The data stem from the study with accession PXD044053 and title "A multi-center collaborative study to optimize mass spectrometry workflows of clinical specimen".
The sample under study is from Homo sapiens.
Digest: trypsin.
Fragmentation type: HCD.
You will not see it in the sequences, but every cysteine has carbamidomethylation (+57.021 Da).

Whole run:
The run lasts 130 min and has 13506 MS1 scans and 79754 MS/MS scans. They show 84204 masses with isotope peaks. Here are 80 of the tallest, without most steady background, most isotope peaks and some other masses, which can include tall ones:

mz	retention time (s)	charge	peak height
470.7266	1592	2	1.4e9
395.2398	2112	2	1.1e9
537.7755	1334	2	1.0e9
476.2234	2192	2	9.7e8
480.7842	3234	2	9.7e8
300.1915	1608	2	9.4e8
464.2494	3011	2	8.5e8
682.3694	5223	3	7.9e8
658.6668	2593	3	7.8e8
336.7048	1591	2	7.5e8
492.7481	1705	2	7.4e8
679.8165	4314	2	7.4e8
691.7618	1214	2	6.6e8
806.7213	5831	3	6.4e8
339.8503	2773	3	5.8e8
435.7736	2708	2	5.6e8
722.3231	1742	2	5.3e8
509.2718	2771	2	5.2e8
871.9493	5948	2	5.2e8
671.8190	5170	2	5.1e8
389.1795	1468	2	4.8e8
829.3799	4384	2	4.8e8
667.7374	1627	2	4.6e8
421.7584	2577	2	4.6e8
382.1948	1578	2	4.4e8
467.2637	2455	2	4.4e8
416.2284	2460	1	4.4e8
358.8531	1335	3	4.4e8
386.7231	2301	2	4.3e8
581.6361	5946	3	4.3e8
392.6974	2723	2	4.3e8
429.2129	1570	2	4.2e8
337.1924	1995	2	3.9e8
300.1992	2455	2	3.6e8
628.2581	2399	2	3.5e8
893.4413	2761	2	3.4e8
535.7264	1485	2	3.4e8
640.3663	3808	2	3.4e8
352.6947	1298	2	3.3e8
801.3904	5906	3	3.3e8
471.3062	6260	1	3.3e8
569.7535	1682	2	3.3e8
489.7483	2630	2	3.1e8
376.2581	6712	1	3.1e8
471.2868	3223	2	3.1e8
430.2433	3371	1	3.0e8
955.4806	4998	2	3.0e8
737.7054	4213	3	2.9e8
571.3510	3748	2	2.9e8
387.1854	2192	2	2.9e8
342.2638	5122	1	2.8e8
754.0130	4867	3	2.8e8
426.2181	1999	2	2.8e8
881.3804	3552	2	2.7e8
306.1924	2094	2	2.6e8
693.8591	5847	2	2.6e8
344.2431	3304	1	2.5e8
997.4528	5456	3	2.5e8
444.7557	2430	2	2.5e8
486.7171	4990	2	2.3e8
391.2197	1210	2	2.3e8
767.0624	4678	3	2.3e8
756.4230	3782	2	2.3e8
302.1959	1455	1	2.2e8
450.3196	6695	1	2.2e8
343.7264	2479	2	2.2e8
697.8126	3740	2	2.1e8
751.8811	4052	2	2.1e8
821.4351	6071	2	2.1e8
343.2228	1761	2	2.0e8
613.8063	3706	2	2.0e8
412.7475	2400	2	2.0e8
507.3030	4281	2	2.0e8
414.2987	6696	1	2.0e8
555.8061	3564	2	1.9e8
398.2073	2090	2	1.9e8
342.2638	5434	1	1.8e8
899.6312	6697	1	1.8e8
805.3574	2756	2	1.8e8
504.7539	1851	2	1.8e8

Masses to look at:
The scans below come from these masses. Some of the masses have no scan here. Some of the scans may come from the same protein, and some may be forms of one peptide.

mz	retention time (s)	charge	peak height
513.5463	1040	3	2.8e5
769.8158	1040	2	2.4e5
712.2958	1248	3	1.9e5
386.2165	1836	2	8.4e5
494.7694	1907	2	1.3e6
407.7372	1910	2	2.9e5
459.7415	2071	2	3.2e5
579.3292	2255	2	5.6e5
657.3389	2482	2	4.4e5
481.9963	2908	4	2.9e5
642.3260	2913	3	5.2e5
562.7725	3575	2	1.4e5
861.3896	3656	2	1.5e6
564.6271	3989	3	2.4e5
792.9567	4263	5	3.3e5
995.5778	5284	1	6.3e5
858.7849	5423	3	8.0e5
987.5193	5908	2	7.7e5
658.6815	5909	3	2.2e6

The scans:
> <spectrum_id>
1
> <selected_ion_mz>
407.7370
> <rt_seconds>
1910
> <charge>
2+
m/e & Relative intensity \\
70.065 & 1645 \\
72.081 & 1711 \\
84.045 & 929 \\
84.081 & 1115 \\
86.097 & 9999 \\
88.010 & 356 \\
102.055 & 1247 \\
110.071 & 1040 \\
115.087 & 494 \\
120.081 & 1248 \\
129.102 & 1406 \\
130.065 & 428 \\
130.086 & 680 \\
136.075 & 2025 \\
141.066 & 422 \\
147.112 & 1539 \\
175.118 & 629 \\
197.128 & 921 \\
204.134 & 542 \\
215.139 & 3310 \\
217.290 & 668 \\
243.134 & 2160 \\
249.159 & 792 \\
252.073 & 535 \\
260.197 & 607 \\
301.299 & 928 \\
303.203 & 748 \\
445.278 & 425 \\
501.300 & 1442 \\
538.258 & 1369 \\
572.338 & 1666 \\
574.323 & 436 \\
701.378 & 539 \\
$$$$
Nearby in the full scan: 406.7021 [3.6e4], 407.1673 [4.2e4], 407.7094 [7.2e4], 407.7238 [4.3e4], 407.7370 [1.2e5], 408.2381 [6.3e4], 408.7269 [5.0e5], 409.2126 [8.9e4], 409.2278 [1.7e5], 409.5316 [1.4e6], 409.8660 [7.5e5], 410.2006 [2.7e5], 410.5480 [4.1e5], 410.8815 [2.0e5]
Annotated peaks: y_1 (147.112), y_2 (204.134), y_3 (303.203), y_5 (501.300), y_6 (572.338), y_7 (701.378), b_2 (243.134), y_1-H2O (129.102), y_1-NH3 (130.086), a_2 (215.139), imm(P) (70.065), imm(V) (72.081), imm(E-H2O) (84.045), imm(K-NH3) (84.081), imm(L/I) (86.097), imm(E) (102.055)
Proposed peptides:
* LEAPTVGK | confident, 99%
From: Seizure protein 6 homolog (SEZ6, Q53EL9)

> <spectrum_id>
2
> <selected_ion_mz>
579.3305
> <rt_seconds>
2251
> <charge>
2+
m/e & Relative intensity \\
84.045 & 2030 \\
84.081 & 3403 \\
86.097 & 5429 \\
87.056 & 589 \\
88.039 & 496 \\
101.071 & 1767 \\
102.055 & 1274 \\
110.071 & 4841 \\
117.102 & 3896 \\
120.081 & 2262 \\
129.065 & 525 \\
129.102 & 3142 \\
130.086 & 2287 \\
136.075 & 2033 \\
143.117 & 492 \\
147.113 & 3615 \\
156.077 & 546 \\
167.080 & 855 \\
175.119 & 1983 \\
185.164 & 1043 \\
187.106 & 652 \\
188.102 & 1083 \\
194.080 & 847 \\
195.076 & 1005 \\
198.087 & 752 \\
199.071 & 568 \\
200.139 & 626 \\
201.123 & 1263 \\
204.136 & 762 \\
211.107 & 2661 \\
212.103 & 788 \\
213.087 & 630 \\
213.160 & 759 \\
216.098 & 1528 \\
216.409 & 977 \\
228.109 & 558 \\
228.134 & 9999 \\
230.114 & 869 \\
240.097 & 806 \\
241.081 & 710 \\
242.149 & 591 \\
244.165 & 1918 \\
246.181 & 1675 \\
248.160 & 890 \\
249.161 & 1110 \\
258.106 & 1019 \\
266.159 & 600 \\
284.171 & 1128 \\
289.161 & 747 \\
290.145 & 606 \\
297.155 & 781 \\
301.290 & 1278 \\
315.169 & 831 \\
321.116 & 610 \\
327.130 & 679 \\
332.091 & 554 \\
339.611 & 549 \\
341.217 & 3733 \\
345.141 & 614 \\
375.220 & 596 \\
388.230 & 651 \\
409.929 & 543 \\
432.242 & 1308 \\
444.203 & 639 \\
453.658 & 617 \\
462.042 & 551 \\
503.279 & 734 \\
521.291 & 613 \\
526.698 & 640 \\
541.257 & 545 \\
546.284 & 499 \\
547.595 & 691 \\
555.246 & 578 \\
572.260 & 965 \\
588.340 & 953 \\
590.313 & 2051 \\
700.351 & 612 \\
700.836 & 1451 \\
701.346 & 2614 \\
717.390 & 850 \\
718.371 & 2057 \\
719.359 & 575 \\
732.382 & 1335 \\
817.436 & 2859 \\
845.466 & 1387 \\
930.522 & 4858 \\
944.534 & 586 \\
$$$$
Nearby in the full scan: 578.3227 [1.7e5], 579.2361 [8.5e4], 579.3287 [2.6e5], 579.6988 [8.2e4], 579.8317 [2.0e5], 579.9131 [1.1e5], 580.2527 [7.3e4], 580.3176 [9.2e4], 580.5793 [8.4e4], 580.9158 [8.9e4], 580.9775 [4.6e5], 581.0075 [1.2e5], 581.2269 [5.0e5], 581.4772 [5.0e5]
Annotated peaks: y_1 (147.113), y_2 (246.181), y_3 (375.220), y_5 (503.279), y_6 (590.313), y_7 (718.371), y_8 (817.436), y_9 (930.522), b_2 (228.134), b_3 (341.217), y_1-H2O (129.102), y_1-NH3 (130.086), y_7-H2O (700.351), y_7-NH3 (701.346), b_2-NH3 (211.107), a_2 (200.139), int. SGA-H2O (198.087), int. SGA (216.098), int. GAE-H2O (240.097), int. GAE (258.106), int. SGAE (345.141), imm(E-H2O) (84.045), imm(K-NH3) (84.081), imm(L/I) (86.097), imm(Q) (101.071), imm(E) (102.055)
Proposed peptides:
* VQLVQSGAEVK | confident, 99%
From: Immunoglobulin heavy variable 5-51 (IGHV5-51, A0A0C4DH38) (or a close relative)

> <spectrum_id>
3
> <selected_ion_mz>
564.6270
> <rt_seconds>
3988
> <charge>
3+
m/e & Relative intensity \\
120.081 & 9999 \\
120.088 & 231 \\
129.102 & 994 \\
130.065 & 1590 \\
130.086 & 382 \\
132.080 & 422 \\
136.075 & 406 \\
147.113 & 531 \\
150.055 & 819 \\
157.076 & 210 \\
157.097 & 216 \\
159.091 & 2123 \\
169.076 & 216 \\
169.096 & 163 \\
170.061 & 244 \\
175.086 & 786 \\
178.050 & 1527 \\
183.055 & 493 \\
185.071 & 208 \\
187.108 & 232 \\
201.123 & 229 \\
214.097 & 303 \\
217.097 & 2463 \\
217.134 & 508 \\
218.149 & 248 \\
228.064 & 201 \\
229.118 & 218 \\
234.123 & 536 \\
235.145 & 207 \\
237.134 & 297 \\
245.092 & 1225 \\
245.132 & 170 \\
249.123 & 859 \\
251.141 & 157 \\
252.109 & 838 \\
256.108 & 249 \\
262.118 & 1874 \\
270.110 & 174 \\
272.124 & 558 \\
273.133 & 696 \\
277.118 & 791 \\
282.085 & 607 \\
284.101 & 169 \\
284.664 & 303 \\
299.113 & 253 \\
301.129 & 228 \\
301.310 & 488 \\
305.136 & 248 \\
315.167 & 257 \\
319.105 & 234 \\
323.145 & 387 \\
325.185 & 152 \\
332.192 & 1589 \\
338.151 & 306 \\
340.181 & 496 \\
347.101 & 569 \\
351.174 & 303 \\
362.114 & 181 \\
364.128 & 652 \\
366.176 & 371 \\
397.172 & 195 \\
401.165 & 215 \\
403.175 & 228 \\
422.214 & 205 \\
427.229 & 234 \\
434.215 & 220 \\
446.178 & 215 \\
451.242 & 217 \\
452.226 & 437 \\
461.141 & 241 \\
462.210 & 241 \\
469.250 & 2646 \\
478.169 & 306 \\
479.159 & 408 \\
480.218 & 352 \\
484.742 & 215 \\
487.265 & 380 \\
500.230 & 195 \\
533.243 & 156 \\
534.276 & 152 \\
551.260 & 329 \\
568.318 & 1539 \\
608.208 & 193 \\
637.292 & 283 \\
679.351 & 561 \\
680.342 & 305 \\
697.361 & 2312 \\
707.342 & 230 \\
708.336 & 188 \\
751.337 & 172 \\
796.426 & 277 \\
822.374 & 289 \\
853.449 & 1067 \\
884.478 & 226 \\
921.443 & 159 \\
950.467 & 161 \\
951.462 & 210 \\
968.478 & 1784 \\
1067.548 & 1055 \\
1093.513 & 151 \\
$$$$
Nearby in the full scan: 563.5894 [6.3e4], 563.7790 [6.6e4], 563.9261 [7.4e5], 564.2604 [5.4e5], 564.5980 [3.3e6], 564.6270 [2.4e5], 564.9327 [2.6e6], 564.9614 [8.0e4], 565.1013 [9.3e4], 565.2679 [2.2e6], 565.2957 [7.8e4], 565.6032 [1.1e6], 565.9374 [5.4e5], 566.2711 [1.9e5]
Annotated peaks: y_1 (147.113), y_2 (218.149), y_3 (332.192), y_4 (469.250), y_5 (568.318), y_5^2 (284.664), y_6 (697.361), y_7 (796.426), y_8 (853.449), y_8^2 (427.229), y_9 (968.478), y_9^2 (484.742), y_10 (1067.548), y_10^2 (534.276), y_1-H2O (129.102), y_1-NH3 (130.086), y_2-NH3 (201.123), y_3-NH3 (315.167), y_4-H2O (451.242), y_4-NH3 (452.226), y_6-H2O (679.351), y_6-H2O^2 (340.181), y_9-H2O (950.467), b_6-NH3 (822.374), int. GV (157.097), int. VE (229.118), int. VH (237.134), int. HN (252.109), int. VDG (272.124), int. HNA (323.145), int. VHN (351.174), int. EVH (366.176), int. DGVE (401.165), int. VHNA (422.214), int. EVHN (480.218), imm(F) (120.081), imm(Y) (136.075), imm(W) (159.091)
Proposed peptides:
* FKWYVDGVEVHNAK | fairly confident, 90%
From: Immunoglobulin heavy constant gamma 3 (IGHG3, P01860)

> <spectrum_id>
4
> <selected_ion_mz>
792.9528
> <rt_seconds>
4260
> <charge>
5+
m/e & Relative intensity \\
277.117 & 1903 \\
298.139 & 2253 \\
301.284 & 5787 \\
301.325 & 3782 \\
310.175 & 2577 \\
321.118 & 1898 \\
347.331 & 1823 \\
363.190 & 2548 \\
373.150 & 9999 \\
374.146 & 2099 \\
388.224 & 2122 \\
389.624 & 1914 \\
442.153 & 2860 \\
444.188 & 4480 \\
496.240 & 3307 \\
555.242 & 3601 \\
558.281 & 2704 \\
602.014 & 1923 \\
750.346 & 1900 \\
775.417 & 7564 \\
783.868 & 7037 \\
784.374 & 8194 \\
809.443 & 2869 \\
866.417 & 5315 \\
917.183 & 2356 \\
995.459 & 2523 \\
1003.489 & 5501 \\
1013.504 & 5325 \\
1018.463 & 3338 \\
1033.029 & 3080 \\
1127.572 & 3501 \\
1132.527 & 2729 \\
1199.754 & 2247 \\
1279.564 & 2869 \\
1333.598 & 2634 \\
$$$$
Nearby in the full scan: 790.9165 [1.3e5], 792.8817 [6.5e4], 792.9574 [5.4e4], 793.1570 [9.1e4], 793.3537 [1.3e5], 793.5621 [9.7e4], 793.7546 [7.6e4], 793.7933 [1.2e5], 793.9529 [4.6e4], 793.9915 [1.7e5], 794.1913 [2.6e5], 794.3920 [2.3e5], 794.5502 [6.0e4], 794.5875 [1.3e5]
Annotated peaks: none
Proposed peptides: none found

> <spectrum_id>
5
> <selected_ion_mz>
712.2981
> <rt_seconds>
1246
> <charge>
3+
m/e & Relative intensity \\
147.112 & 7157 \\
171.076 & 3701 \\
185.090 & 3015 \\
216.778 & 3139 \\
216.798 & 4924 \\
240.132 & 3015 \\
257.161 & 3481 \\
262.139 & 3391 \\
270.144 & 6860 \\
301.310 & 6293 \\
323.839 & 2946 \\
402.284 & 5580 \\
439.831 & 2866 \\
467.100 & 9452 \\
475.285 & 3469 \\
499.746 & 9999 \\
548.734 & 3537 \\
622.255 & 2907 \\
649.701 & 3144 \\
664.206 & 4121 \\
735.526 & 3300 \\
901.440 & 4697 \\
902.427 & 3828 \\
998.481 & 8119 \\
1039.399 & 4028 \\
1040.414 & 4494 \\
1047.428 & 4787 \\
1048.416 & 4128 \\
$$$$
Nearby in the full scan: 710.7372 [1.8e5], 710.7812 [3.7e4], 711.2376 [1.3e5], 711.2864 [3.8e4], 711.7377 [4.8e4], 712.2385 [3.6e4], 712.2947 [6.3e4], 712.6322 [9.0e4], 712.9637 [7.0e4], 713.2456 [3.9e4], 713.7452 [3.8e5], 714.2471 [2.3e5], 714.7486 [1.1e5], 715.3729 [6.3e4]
Annotated peaks: none
Proposed peptides: no confident match

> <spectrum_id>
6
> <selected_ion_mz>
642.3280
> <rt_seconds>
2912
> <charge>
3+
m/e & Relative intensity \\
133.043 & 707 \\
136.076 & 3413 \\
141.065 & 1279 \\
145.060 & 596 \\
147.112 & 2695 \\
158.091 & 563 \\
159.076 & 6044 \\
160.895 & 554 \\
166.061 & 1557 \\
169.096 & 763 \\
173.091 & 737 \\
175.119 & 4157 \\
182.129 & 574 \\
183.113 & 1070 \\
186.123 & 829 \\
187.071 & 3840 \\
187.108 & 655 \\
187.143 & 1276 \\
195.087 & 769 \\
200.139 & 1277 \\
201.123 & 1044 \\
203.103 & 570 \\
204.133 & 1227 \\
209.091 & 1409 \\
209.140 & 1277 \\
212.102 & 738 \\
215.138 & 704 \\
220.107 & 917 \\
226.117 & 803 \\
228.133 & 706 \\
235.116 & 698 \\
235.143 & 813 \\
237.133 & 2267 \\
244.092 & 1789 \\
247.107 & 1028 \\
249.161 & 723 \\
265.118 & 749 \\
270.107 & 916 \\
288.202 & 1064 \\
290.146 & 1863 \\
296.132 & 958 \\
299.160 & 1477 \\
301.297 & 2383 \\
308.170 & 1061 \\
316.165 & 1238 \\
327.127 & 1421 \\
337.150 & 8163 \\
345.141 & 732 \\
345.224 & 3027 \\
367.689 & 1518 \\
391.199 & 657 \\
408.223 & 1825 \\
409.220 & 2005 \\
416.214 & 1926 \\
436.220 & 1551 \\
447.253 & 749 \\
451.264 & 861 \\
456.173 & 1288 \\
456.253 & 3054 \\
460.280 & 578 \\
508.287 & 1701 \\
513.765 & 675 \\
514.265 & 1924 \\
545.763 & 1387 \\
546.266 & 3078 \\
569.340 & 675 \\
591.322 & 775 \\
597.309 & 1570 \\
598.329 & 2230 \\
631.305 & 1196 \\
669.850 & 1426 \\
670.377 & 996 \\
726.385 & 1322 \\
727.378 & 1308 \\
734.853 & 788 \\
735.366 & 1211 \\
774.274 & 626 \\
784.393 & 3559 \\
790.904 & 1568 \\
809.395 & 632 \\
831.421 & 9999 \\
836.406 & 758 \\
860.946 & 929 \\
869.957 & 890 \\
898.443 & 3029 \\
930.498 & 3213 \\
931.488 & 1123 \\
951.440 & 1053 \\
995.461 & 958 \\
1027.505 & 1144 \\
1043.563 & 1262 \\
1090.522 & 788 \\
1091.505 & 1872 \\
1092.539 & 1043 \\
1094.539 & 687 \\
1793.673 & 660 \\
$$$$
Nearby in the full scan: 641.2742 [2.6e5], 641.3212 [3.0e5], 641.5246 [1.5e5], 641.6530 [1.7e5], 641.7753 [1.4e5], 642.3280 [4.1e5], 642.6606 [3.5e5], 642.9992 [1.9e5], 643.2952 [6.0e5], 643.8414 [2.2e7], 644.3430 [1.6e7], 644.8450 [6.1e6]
Annotated peaks: y_1 (175.119), y_2 (288.202), y_3 (345.224), y_5 (597.309), y_5^2 (299.160), y_6^2 (367.689), y_7 (831.421), y_7^2 (416.214), y_8 (930.498), y_9 (1043.563), y_12^2 (669.850), y_13^2 (726.385), y_14^2 (790.904), y_16^2 (869.957), b_2 (187.071), b_3 (244.092), b_4 (345.141), b_10 (995.461), b_11 (1094.539), y_1-NH3 (158.091), y_16-H2O^2 (860.946), b_4-H2O (327.127), b_5-H2O (456.173), a_2 (159.076), int. TGH (296.132), int. GHL (308.170), int. LTGH (409.220)
Proposed peptides:
* DAGTELTGHLVPHHDGLR | confident, 99%
From: Cadherin EGF LAG seven-pass G-type receptor 2 (CELSR2, Q9HCU4)

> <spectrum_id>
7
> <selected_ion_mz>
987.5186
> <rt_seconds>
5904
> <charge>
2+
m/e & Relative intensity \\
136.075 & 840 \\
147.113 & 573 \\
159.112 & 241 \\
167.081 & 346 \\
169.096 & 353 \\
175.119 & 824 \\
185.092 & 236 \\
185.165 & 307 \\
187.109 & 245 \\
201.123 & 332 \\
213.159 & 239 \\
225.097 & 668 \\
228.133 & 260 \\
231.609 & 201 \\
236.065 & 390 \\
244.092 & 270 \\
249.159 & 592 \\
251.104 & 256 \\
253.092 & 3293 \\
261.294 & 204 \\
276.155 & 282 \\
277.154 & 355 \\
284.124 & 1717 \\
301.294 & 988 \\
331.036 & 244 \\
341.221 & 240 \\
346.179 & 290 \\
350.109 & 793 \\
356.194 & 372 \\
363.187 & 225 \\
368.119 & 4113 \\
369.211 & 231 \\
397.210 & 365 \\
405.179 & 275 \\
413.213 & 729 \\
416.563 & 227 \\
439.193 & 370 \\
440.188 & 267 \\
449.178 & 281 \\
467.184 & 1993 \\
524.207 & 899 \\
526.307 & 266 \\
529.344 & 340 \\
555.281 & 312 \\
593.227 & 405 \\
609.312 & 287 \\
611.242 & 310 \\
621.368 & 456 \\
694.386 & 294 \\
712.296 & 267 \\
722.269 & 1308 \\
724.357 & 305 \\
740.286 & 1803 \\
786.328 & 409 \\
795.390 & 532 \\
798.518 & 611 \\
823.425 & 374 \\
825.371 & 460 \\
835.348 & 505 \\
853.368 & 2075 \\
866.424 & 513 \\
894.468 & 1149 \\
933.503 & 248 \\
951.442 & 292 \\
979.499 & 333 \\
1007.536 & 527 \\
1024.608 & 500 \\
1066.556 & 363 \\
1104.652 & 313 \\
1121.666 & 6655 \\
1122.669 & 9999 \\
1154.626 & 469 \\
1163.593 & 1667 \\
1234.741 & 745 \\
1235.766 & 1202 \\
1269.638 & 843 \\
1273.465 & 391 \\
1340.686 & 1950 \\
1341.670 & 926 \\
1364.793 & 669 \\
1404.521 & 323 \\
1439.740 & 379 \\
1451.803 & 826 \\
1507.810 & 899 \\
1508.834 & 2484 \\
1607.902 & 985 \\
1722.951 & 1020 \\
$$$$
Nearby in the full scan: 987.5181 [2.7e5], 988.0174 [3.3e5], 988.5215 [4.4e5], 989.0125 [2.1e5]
Annotated peaks: y_1 (175.119), y_5 (529.344), y_8 (798.518), y_10 (1024.608), y_11 (1121.666), y_12 (1234.741), b_2 (253.092), b_3 (368.119), b_4 (467.184), b_5 (524.207), b_6 (611.242), b_7 (740.286), b_8 (853.368), b_3-H2O (350.109), b_4-H2O (449.178), b_6-H2O (593.227), b_7-H2O (722.269), b_8-H2O (835.348), a_2 (225.097), a_4 (439.193), a_8 (825.371), int. PEG (284.124)
Proposed peptides:
* DHDVGSELPPEGVLGALLR | confident, 99%
From: ProSAAS (PCSK1N, Q9UHG2)

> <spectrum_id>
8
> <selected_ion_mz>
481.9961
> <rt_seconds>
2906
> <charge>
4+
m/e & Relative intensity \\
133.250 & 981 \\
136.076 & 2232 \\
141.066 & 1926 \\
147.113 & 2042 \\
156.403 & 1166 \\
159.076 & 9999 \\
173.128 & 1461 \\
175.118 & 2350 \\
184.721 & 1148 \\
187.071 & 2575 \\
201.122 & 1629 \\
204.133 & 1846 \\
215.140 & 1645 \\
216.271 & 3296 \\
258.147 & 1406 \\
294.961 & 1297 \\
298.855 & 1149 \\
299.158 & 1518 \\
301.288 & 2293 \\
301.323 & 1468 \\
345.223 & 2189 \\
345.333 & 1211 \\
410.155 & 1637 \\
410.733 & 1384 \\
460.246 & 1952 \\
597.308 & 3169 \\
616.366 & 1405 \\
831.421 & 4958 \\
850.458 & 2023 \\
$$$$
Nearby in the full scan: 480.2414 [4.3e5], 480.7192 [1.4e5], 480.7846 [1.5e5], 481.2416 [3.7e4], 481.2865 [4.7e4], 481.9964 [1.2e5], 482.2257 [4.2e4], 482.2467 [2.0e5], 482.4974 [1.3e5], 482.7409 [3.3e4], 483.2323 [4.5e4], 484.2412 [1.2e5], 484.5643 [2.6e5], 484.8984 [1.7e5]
Same neutral mass as scan 6, in a different charge state and at about the same time. Recurring here: scan 6's b_2, y_1, y_3, y_5, y_5^2 and y_7.
Annotated peaks: y_1 (175.118), y_3 (345.223), y_4 (460.246), y_5 (597.308), y_5^2 (299.158), y_7 (831.421), b_2 (187.071), a_2 (159.076), int. LT (215.140)
Proposed peptides:
* DAGTELTGHLVPHHDGLR | fairly confident, 90%
From: Cadherin EGF LAG seven-pass G-type receptor 2 (CELSR2, Q9HCU4)

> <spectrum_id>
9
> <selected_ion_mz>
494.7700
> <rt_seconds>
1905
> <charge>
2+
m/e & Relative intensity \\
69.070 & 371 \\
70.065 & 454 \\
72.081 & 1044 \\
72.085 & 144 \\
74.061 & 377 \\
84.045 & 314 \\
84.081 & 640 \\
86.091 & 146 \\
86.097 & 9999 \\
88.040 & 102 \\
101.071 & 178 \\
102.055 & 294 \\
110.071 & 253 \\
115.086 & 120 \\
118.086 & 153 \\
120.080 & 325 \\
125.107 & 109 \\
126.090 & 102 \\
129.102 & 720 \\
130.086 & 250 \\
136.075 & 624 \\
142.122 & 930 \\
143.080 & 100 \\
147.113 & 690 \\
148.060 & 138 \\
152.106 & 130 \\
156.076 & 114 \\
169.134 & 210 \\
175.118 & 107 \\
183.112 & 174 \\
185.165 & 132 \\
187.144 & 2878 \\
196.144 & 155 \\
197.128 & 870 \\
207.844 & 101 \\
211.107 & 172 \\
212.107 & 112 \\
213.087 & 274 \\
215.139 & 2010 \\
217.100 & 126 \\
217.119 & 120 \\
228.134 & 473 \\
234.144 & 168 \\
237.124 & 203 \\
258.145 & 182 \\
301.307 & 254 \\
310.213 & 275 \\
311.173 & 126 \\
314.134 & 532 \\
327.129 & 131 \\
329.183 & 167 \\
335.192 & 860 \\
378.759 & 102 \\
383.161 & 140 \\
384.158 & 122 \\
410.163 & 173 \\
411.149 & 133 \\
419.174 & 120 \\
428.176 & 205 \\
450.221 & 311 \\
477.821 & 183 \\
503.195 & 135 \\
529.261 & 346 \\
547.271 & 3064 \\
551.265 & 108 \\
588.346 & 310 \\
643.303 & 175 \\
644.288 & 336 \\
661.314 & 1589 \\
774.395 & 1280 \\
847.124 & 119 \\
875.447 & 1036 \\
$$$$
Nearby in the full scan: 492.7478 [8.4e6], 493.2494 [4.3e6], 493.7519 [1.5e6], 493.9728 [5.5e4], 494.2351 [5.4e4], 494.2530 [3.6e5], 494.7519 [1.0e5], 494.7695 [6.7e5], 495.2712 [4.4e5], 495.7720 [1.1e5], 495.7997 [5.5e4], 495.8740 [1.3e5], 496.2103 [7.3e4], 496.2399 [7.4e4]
Annotated peaks: y_1 (147.113), y_2 (234.144), y_3 (335.192), y_4 (450.221), y_5 (547.271), y_6 (661.314), y_7 (774.395), y_8 (875.447), b_2 (215.139), y_1-H2O (129.102), y_1-NH3 (130.086), y_2-NH3 (217.119), y_4-NH3^2 (217.100), y_5-H2O (529.261), y_6-H2O (643.303), y_6-NH3 (644.288), b_2-H2O (197.128), b_3-H2O (310.213), a_2 (187.144), int. PD (213.087), int. IN (228.134), int. TIN-H2O (311.173), int. PDT (314.134), int. NPD (327.129), int. TIN (329.183), int. NPDT (428.176), imm(P) (70.065), imm(T) (74.061), imm(K-NH3) (84.081), imm(L/I) (86.097), imm(D) (88.040)
Proposed peptides:
* ITINPDTSK | confident, 99%
From: Immunoglobulin heavy variable 6-1 (IGHV6-1, A0A0B4J1U7)

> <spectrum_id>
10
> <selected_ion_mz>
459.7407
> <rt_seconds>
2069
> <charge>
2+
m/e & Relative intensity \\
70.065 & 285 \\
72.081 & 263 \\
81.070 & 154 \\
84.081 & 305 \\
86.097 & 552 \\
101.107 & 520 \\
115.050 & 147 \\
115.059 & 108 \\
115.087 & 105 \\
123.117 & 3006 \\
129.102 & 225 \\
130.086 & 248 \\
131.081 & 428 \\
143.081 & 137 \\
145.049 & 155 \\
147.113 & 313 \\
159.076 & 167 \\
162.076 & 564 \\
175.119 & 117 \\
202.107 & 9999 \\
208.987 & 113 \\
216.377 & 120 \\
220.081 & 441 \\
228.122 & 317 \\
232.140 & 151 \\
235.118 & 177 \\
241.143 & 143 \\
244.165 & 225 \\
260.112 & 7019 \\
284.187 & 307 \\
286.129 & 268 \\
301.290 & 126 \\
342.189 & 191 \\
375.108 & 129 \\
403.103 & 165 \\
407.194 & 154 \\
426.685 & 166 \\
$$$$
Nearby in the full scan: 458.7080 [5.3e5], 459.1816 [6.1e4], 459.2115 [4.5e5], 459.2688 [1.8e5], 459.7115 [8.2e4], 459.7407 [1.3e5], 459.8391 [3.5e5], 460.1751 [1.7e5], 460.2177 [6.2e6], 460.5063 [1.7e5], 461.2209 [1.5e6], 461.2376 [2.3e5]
Annotated peaks: none
Proposed peptides: unidentified

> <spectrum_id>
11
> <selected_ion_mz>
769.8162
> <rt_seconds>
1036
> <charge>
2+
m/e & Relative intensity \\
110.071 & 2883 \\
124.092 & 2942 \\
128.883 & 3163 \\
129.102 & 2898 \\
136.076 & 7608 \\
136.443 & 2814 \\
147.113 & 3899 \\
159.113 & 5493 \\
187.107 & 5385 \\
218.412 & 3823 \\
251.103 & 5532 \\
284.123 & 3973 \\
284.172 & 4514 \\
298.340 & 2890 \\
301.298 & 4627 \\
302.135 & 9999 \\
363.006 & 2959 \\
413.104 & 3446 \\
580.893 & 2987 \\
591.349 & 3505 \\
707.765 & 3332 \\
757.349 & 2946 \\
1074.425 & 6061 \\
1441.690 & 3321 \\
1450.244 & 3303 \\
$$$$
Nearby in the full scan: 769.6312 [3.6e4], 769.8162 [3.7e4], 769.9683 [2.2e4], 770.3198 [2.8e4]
Annotated peaks: y_1 (147.113), y_2 (284.172), y_6 (757.349), y_9 (1074.425), b_2 (187.107), b_3 (302.135), y_1-H2O (129.102), b_3-H2O (284.123), a_2 (159.113), int. YS (251.103), imm(H) (110.071), imm(Y) (136.076)
Proposed peptides:
* VSDYSDDDTQEHK | confident, 99%
From: V-set and transmembrane domain-containing protein 2B (VSTM2B, A6NLU5)

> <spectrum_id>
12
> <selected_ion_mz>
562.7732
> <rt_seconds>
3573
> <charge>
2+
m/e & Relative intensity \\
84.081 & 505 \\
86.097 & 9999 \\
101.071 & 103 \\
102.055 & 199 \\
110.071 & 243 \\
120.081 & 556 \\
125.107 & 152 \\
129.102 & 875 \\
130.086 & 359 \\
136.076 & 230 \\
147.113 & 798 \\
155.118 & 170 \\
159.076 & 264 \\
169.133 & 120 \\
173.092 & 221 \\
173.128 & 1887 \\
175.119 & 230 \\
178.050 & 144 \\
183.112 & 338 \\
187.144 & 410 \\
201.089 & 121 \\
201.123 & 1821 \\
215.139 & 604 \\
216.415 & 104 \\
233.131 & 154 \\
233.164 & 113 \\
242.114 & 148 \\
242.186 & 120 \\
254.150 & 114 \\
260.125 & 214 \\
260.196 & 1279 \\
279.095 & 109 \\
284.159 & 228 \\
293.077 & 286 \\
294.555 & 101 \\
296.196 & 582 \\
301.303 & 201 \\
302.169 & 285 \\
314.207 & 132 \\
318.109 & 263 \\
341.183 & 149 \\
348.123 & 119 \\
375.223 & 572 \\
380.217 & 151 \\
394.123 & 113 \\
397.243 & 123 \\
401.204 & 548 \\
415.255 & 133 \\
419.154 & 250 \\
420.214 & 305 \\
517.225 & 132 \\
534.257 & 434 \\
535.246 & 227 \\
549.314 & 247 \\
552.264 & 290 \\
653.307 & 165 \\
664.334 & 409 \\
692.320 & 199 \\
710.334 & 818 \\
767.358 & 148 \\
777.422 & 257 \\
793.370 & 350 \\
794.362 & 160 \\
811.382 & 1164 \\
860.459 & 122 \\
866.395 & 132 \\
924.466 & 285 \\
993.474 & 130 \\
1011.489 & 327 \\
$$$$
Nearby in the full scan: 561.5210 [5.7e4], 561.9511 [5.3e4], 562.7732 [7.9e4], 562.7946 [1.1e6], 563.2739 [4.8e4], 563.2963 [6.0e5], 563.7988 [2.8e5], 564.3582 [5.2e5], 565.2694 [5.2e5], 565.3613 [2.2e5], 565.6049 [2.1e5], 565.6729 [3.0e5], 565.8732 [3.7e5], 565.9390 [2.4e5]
Annotated peaks: y_1 (175.119), y_4 (549.314), y_5 (664.334), y_6 (777.422), y_7 (924.466), b_2 (201.089), b_3 (348.123), y_6-H2O^2 (380.217), y_7-CH4SO (860.459), a_2 (173.092), imm(L/I) (86.097), imm(E) (102.055), imm(F) (120.081)
Proposed peptides:
* AEM(ox)IDFNIR | fairly confident, 95%
From: Junctional adhesion molecule B (JAM2, P57087)

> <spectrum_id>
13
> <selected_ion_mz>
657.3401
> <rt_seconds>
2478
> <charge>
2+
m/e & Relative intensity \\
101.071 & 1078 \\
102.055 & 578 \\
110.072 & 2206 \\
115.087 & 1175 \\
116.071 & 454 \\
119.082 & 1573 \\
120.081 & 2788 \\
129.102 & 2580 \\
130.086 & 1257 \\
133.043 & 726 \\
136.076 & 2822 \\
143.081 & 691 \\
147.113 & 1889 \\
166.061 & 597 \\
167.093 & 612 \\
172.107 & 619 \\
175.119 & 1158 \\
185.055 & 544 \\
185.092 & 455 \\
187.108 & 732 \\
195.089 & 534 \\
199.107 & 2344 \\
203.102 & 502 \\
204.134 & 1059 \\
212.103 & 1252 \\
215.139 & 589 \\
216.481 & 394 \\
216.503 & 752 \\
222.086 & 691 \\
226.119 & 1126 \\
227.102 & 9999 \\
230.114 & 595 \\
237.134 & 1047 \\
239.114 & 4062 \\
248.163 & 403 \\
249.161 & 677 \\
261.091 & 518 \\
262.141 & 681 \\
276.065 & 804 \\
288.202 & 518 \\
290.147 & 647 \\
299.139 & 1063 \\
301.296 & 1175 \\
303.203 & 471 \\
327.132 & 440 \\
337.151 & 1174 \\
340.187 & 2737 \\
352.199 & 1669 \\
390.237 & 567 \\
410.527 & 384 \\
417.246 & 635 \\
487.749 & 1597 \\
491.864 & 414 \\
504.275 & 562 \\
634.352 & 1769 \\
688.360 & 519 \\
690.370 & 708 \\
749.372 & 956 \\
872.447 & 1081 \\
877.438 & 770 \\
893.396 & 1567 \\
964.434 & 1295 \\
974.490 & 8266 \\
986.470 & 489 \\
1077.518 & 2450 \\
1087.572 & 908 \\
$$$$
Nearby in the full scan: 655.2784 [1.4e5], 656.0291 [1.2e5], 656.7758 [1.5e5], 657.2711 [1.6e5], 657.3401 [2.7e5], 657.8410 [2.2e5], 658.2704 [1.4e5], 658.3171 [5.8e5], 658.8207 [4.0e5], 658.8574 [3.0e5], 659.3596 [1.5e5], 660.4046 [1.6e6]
Annotated peaks: y_1 (175.119), y_2 (288.202), y_6 (634.352), y_7 (749.372), y_8 (877.438), y_9 (974.490), y_9^2 (487.749), y_10 (1087.572), b_2 (227.102), b_3 (340.187), a_2 (199.107), imm(Q) (101.071), imm(E) (102.055)
Proposed peptides:
* PELPQDGTSTLR | confident, 99%
From: Proenkephalin-A (PENK, P01210)

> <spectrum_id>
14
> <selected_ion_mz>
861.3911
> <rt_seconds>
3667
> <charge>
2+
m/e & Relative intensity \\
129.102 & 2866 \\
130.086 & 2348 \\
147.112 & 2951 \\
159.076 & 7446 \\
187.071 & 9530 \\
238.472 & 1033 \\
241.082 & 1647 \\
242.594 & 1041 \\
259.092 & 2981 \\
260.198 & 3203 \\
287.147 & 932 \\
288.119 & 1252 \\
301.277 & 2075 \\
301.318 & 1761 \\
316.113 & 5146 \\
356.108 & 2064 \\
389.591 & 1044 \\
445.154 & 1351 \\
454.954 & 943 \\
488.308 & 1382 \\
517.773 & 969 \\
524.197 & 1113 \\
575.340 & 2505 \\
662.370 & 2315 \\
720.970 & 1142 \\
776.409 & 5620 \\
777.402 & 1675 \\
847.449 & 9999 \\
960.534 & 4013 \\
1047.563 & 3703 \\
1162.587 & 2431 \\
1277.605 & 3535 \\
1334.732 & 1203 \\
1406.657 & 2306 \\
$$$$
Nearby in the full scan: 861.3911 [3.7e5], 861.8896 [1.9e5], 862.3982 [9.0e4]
Annotated peaks: y_1 (147.112), y_2 (260.198), y_4 (488.308), y_5 (575.340), y_6 (662.370), y_7 (776.409), y_8 (847.449), y_9 (960.534), y_10 (1047.563), y_11 (1162.587), y_12 (1277.605), y_13 (1406.657), b_2 (187.071), b_3 (316.113), b_4 (445.154), y_1-H2O (129.102), y_1-NH3 (130.086), a_2 (159.076), a_3 (288.119), int. EE-H2O (241.082), int. EE (259.092)
Proposed peptides:
* DAEEDDSLANSSDLLK | confident, 99%
From: Proenkephalin-A (PENK, P01210)

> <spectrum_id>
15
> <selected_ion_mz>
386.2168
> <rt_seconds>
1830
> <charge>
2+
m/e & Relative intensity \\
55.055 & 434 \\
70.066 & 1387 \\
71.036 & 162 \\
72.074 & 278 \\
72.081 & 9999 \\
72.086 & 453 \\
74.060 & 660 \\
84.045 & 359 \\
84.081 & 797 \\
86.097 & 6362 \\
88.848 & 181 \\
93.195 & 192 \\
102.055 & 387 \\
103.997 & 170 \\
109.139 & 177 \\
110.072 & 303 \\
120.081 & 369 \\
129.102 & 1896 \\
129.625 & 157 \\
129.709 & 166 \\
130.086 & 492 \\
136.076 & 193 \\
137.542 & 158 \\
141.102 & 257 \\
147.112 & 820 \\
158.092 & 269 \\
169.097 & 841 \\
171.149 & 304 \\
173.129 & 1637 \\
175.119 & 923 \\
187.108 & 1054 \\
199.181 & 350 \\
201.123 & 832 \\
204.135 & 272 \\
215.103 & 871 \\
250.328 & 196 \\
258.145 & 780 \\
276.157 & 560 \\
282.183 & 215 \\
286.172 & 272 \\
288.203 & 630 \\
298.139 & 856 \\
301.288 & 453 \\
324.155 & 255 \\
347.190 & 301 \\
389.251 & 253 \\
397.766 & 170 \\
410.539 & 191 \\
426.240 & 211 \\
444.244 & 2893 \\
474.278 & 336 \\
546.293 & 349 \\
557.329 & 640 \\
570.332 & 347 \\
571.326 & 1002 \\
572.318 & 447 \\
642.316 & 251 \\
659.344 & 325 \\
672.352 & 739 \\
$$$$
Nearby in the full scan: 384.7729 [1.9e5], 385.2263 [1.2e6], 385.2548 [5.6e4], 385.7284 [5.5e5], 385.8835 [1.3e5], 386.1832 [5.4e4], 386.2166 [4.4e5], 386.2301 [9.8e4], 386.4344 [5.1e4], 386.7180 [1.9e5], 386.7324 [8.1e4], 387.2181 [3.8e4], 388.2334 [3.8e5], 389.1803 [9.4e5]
Annotated peaks: y_1 (147.112), y_2 (276.157), y_3 (347.190), y_4 (444.244), y_5 (557.329), y_6 (672.352), b_2 (215.103), y_1-H2O (129.102), y_1-NH3 (130.086), y_2-H2O (258.145), a_2 (187.108), int. PA-CO (141.102), int. PA (169.097), int. PAE (298.139), imm(P) (70.066), imm(V) (72.081), imm(E-H2O) (84.045), imm(K-NH3) (84.081), imm(L/I) (86.097), imm(E) (102.055)
Proposed peptides:
* VDLPAEK | confident, 99%
From: IgGFc-binding protein (FCGBP, Q9Y6R7)

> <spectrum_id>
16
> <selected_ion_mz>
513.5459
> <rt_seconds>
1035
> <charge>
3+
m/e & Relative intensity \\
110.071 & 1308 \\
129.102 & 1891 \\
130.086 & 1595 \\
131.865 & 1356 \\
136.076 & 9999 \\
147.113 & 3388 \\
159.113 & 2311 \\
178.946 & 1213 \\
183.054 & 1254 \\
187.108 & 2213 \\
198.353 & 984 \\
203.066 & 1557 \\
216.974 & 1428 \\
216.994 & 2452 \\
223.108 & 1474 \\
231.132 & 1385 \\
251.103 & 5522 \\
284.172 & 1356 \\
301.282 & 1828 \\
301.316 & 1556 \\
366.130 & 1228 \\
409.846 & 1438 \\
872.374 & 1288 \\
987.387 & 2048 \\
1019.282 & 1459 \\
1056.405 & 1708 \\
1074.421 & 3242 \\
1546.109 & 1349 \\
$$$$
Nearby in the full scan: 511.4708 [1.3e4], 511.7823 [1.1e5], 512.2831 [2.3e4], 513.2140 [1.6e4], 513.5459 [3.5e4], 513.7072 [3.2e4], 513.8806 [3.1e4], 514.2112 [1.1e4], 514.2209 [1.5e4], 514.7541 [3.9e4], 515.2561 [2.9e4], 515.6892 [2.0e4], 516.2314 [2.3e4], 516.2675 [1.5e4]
Same neutral mass as scan 11, at another charge and at about the same time. Shared peaks include that scan's b_2, y_1, y_2 and y_9.
Annotated peaks: y_1 (147.113), y_2 (284.172), y_7 (872.374), y_9 (1074.421), b_2 (187.108), y_1-H2O (129.102), y_1-NH3 (130.086), a_2 (159.113), int. SD (203.066), int. YS-CO (223.108), int. YS (251.103), int. SDY (366.130), imm(H) (110.071), imm(Y) (136.076)
Proposed peptides:
* VSDYSDDDTQEHK | confident, 99%
From: V-set and transmembrane domain-containing protein 2B (VSTM2B, A6NLU5)

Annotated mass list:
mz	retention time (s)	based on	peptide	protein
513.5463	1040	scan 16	VSDYSDDDTQEHK	VSTM2B
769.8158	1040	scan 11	VSDYSDDDTQEHK	VSTM2B
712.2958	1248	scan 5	unknown	-
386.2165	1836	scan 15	VDLPAEK	FCGBP
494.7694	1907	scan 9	ITINPDTSK	IGHV6-1
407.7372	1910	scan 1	LEAPTVGK	SEZ6
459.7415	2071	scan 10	unknown	-
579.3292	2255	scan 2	VQLVQSGAEVK	IGHV5-51 (or a close relative)
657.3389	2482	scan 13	PELPQDGTSTLR	PENK
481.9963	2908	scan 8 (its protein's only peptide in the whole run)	DAGTELTGHLVPHHDGLR	CELSR2 (rests on one peptide)
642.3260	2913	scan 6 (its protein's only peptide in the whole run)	DAGTELTGHLVPHHDGLR	CELSR2 (rests on one peptide)
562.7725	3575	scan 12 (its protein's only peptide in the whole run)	AEM(ox)IDFNIR	JAM2 (rests on one peptide)
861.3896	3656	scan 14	DAEEDDSLANSSDLLK	PENK
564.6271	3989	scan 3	FKWYVDGVEVHNAK	IGHG3
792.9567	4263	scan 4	unknown	-
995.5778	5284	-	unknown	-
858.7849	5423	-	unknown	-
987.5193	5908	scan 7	DHDVGSELPPEGVLGALLR	PCSK1N
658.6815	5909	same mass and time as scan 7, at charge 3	DHDVGSELPPEGVLGALLR	PCSK1N

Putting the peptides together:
- Scans 13 and 14: 2 peptides of Proenkephalin-A (PENK, P01210). These scans cover residues 74-85 and 143-158 of its 267 residues.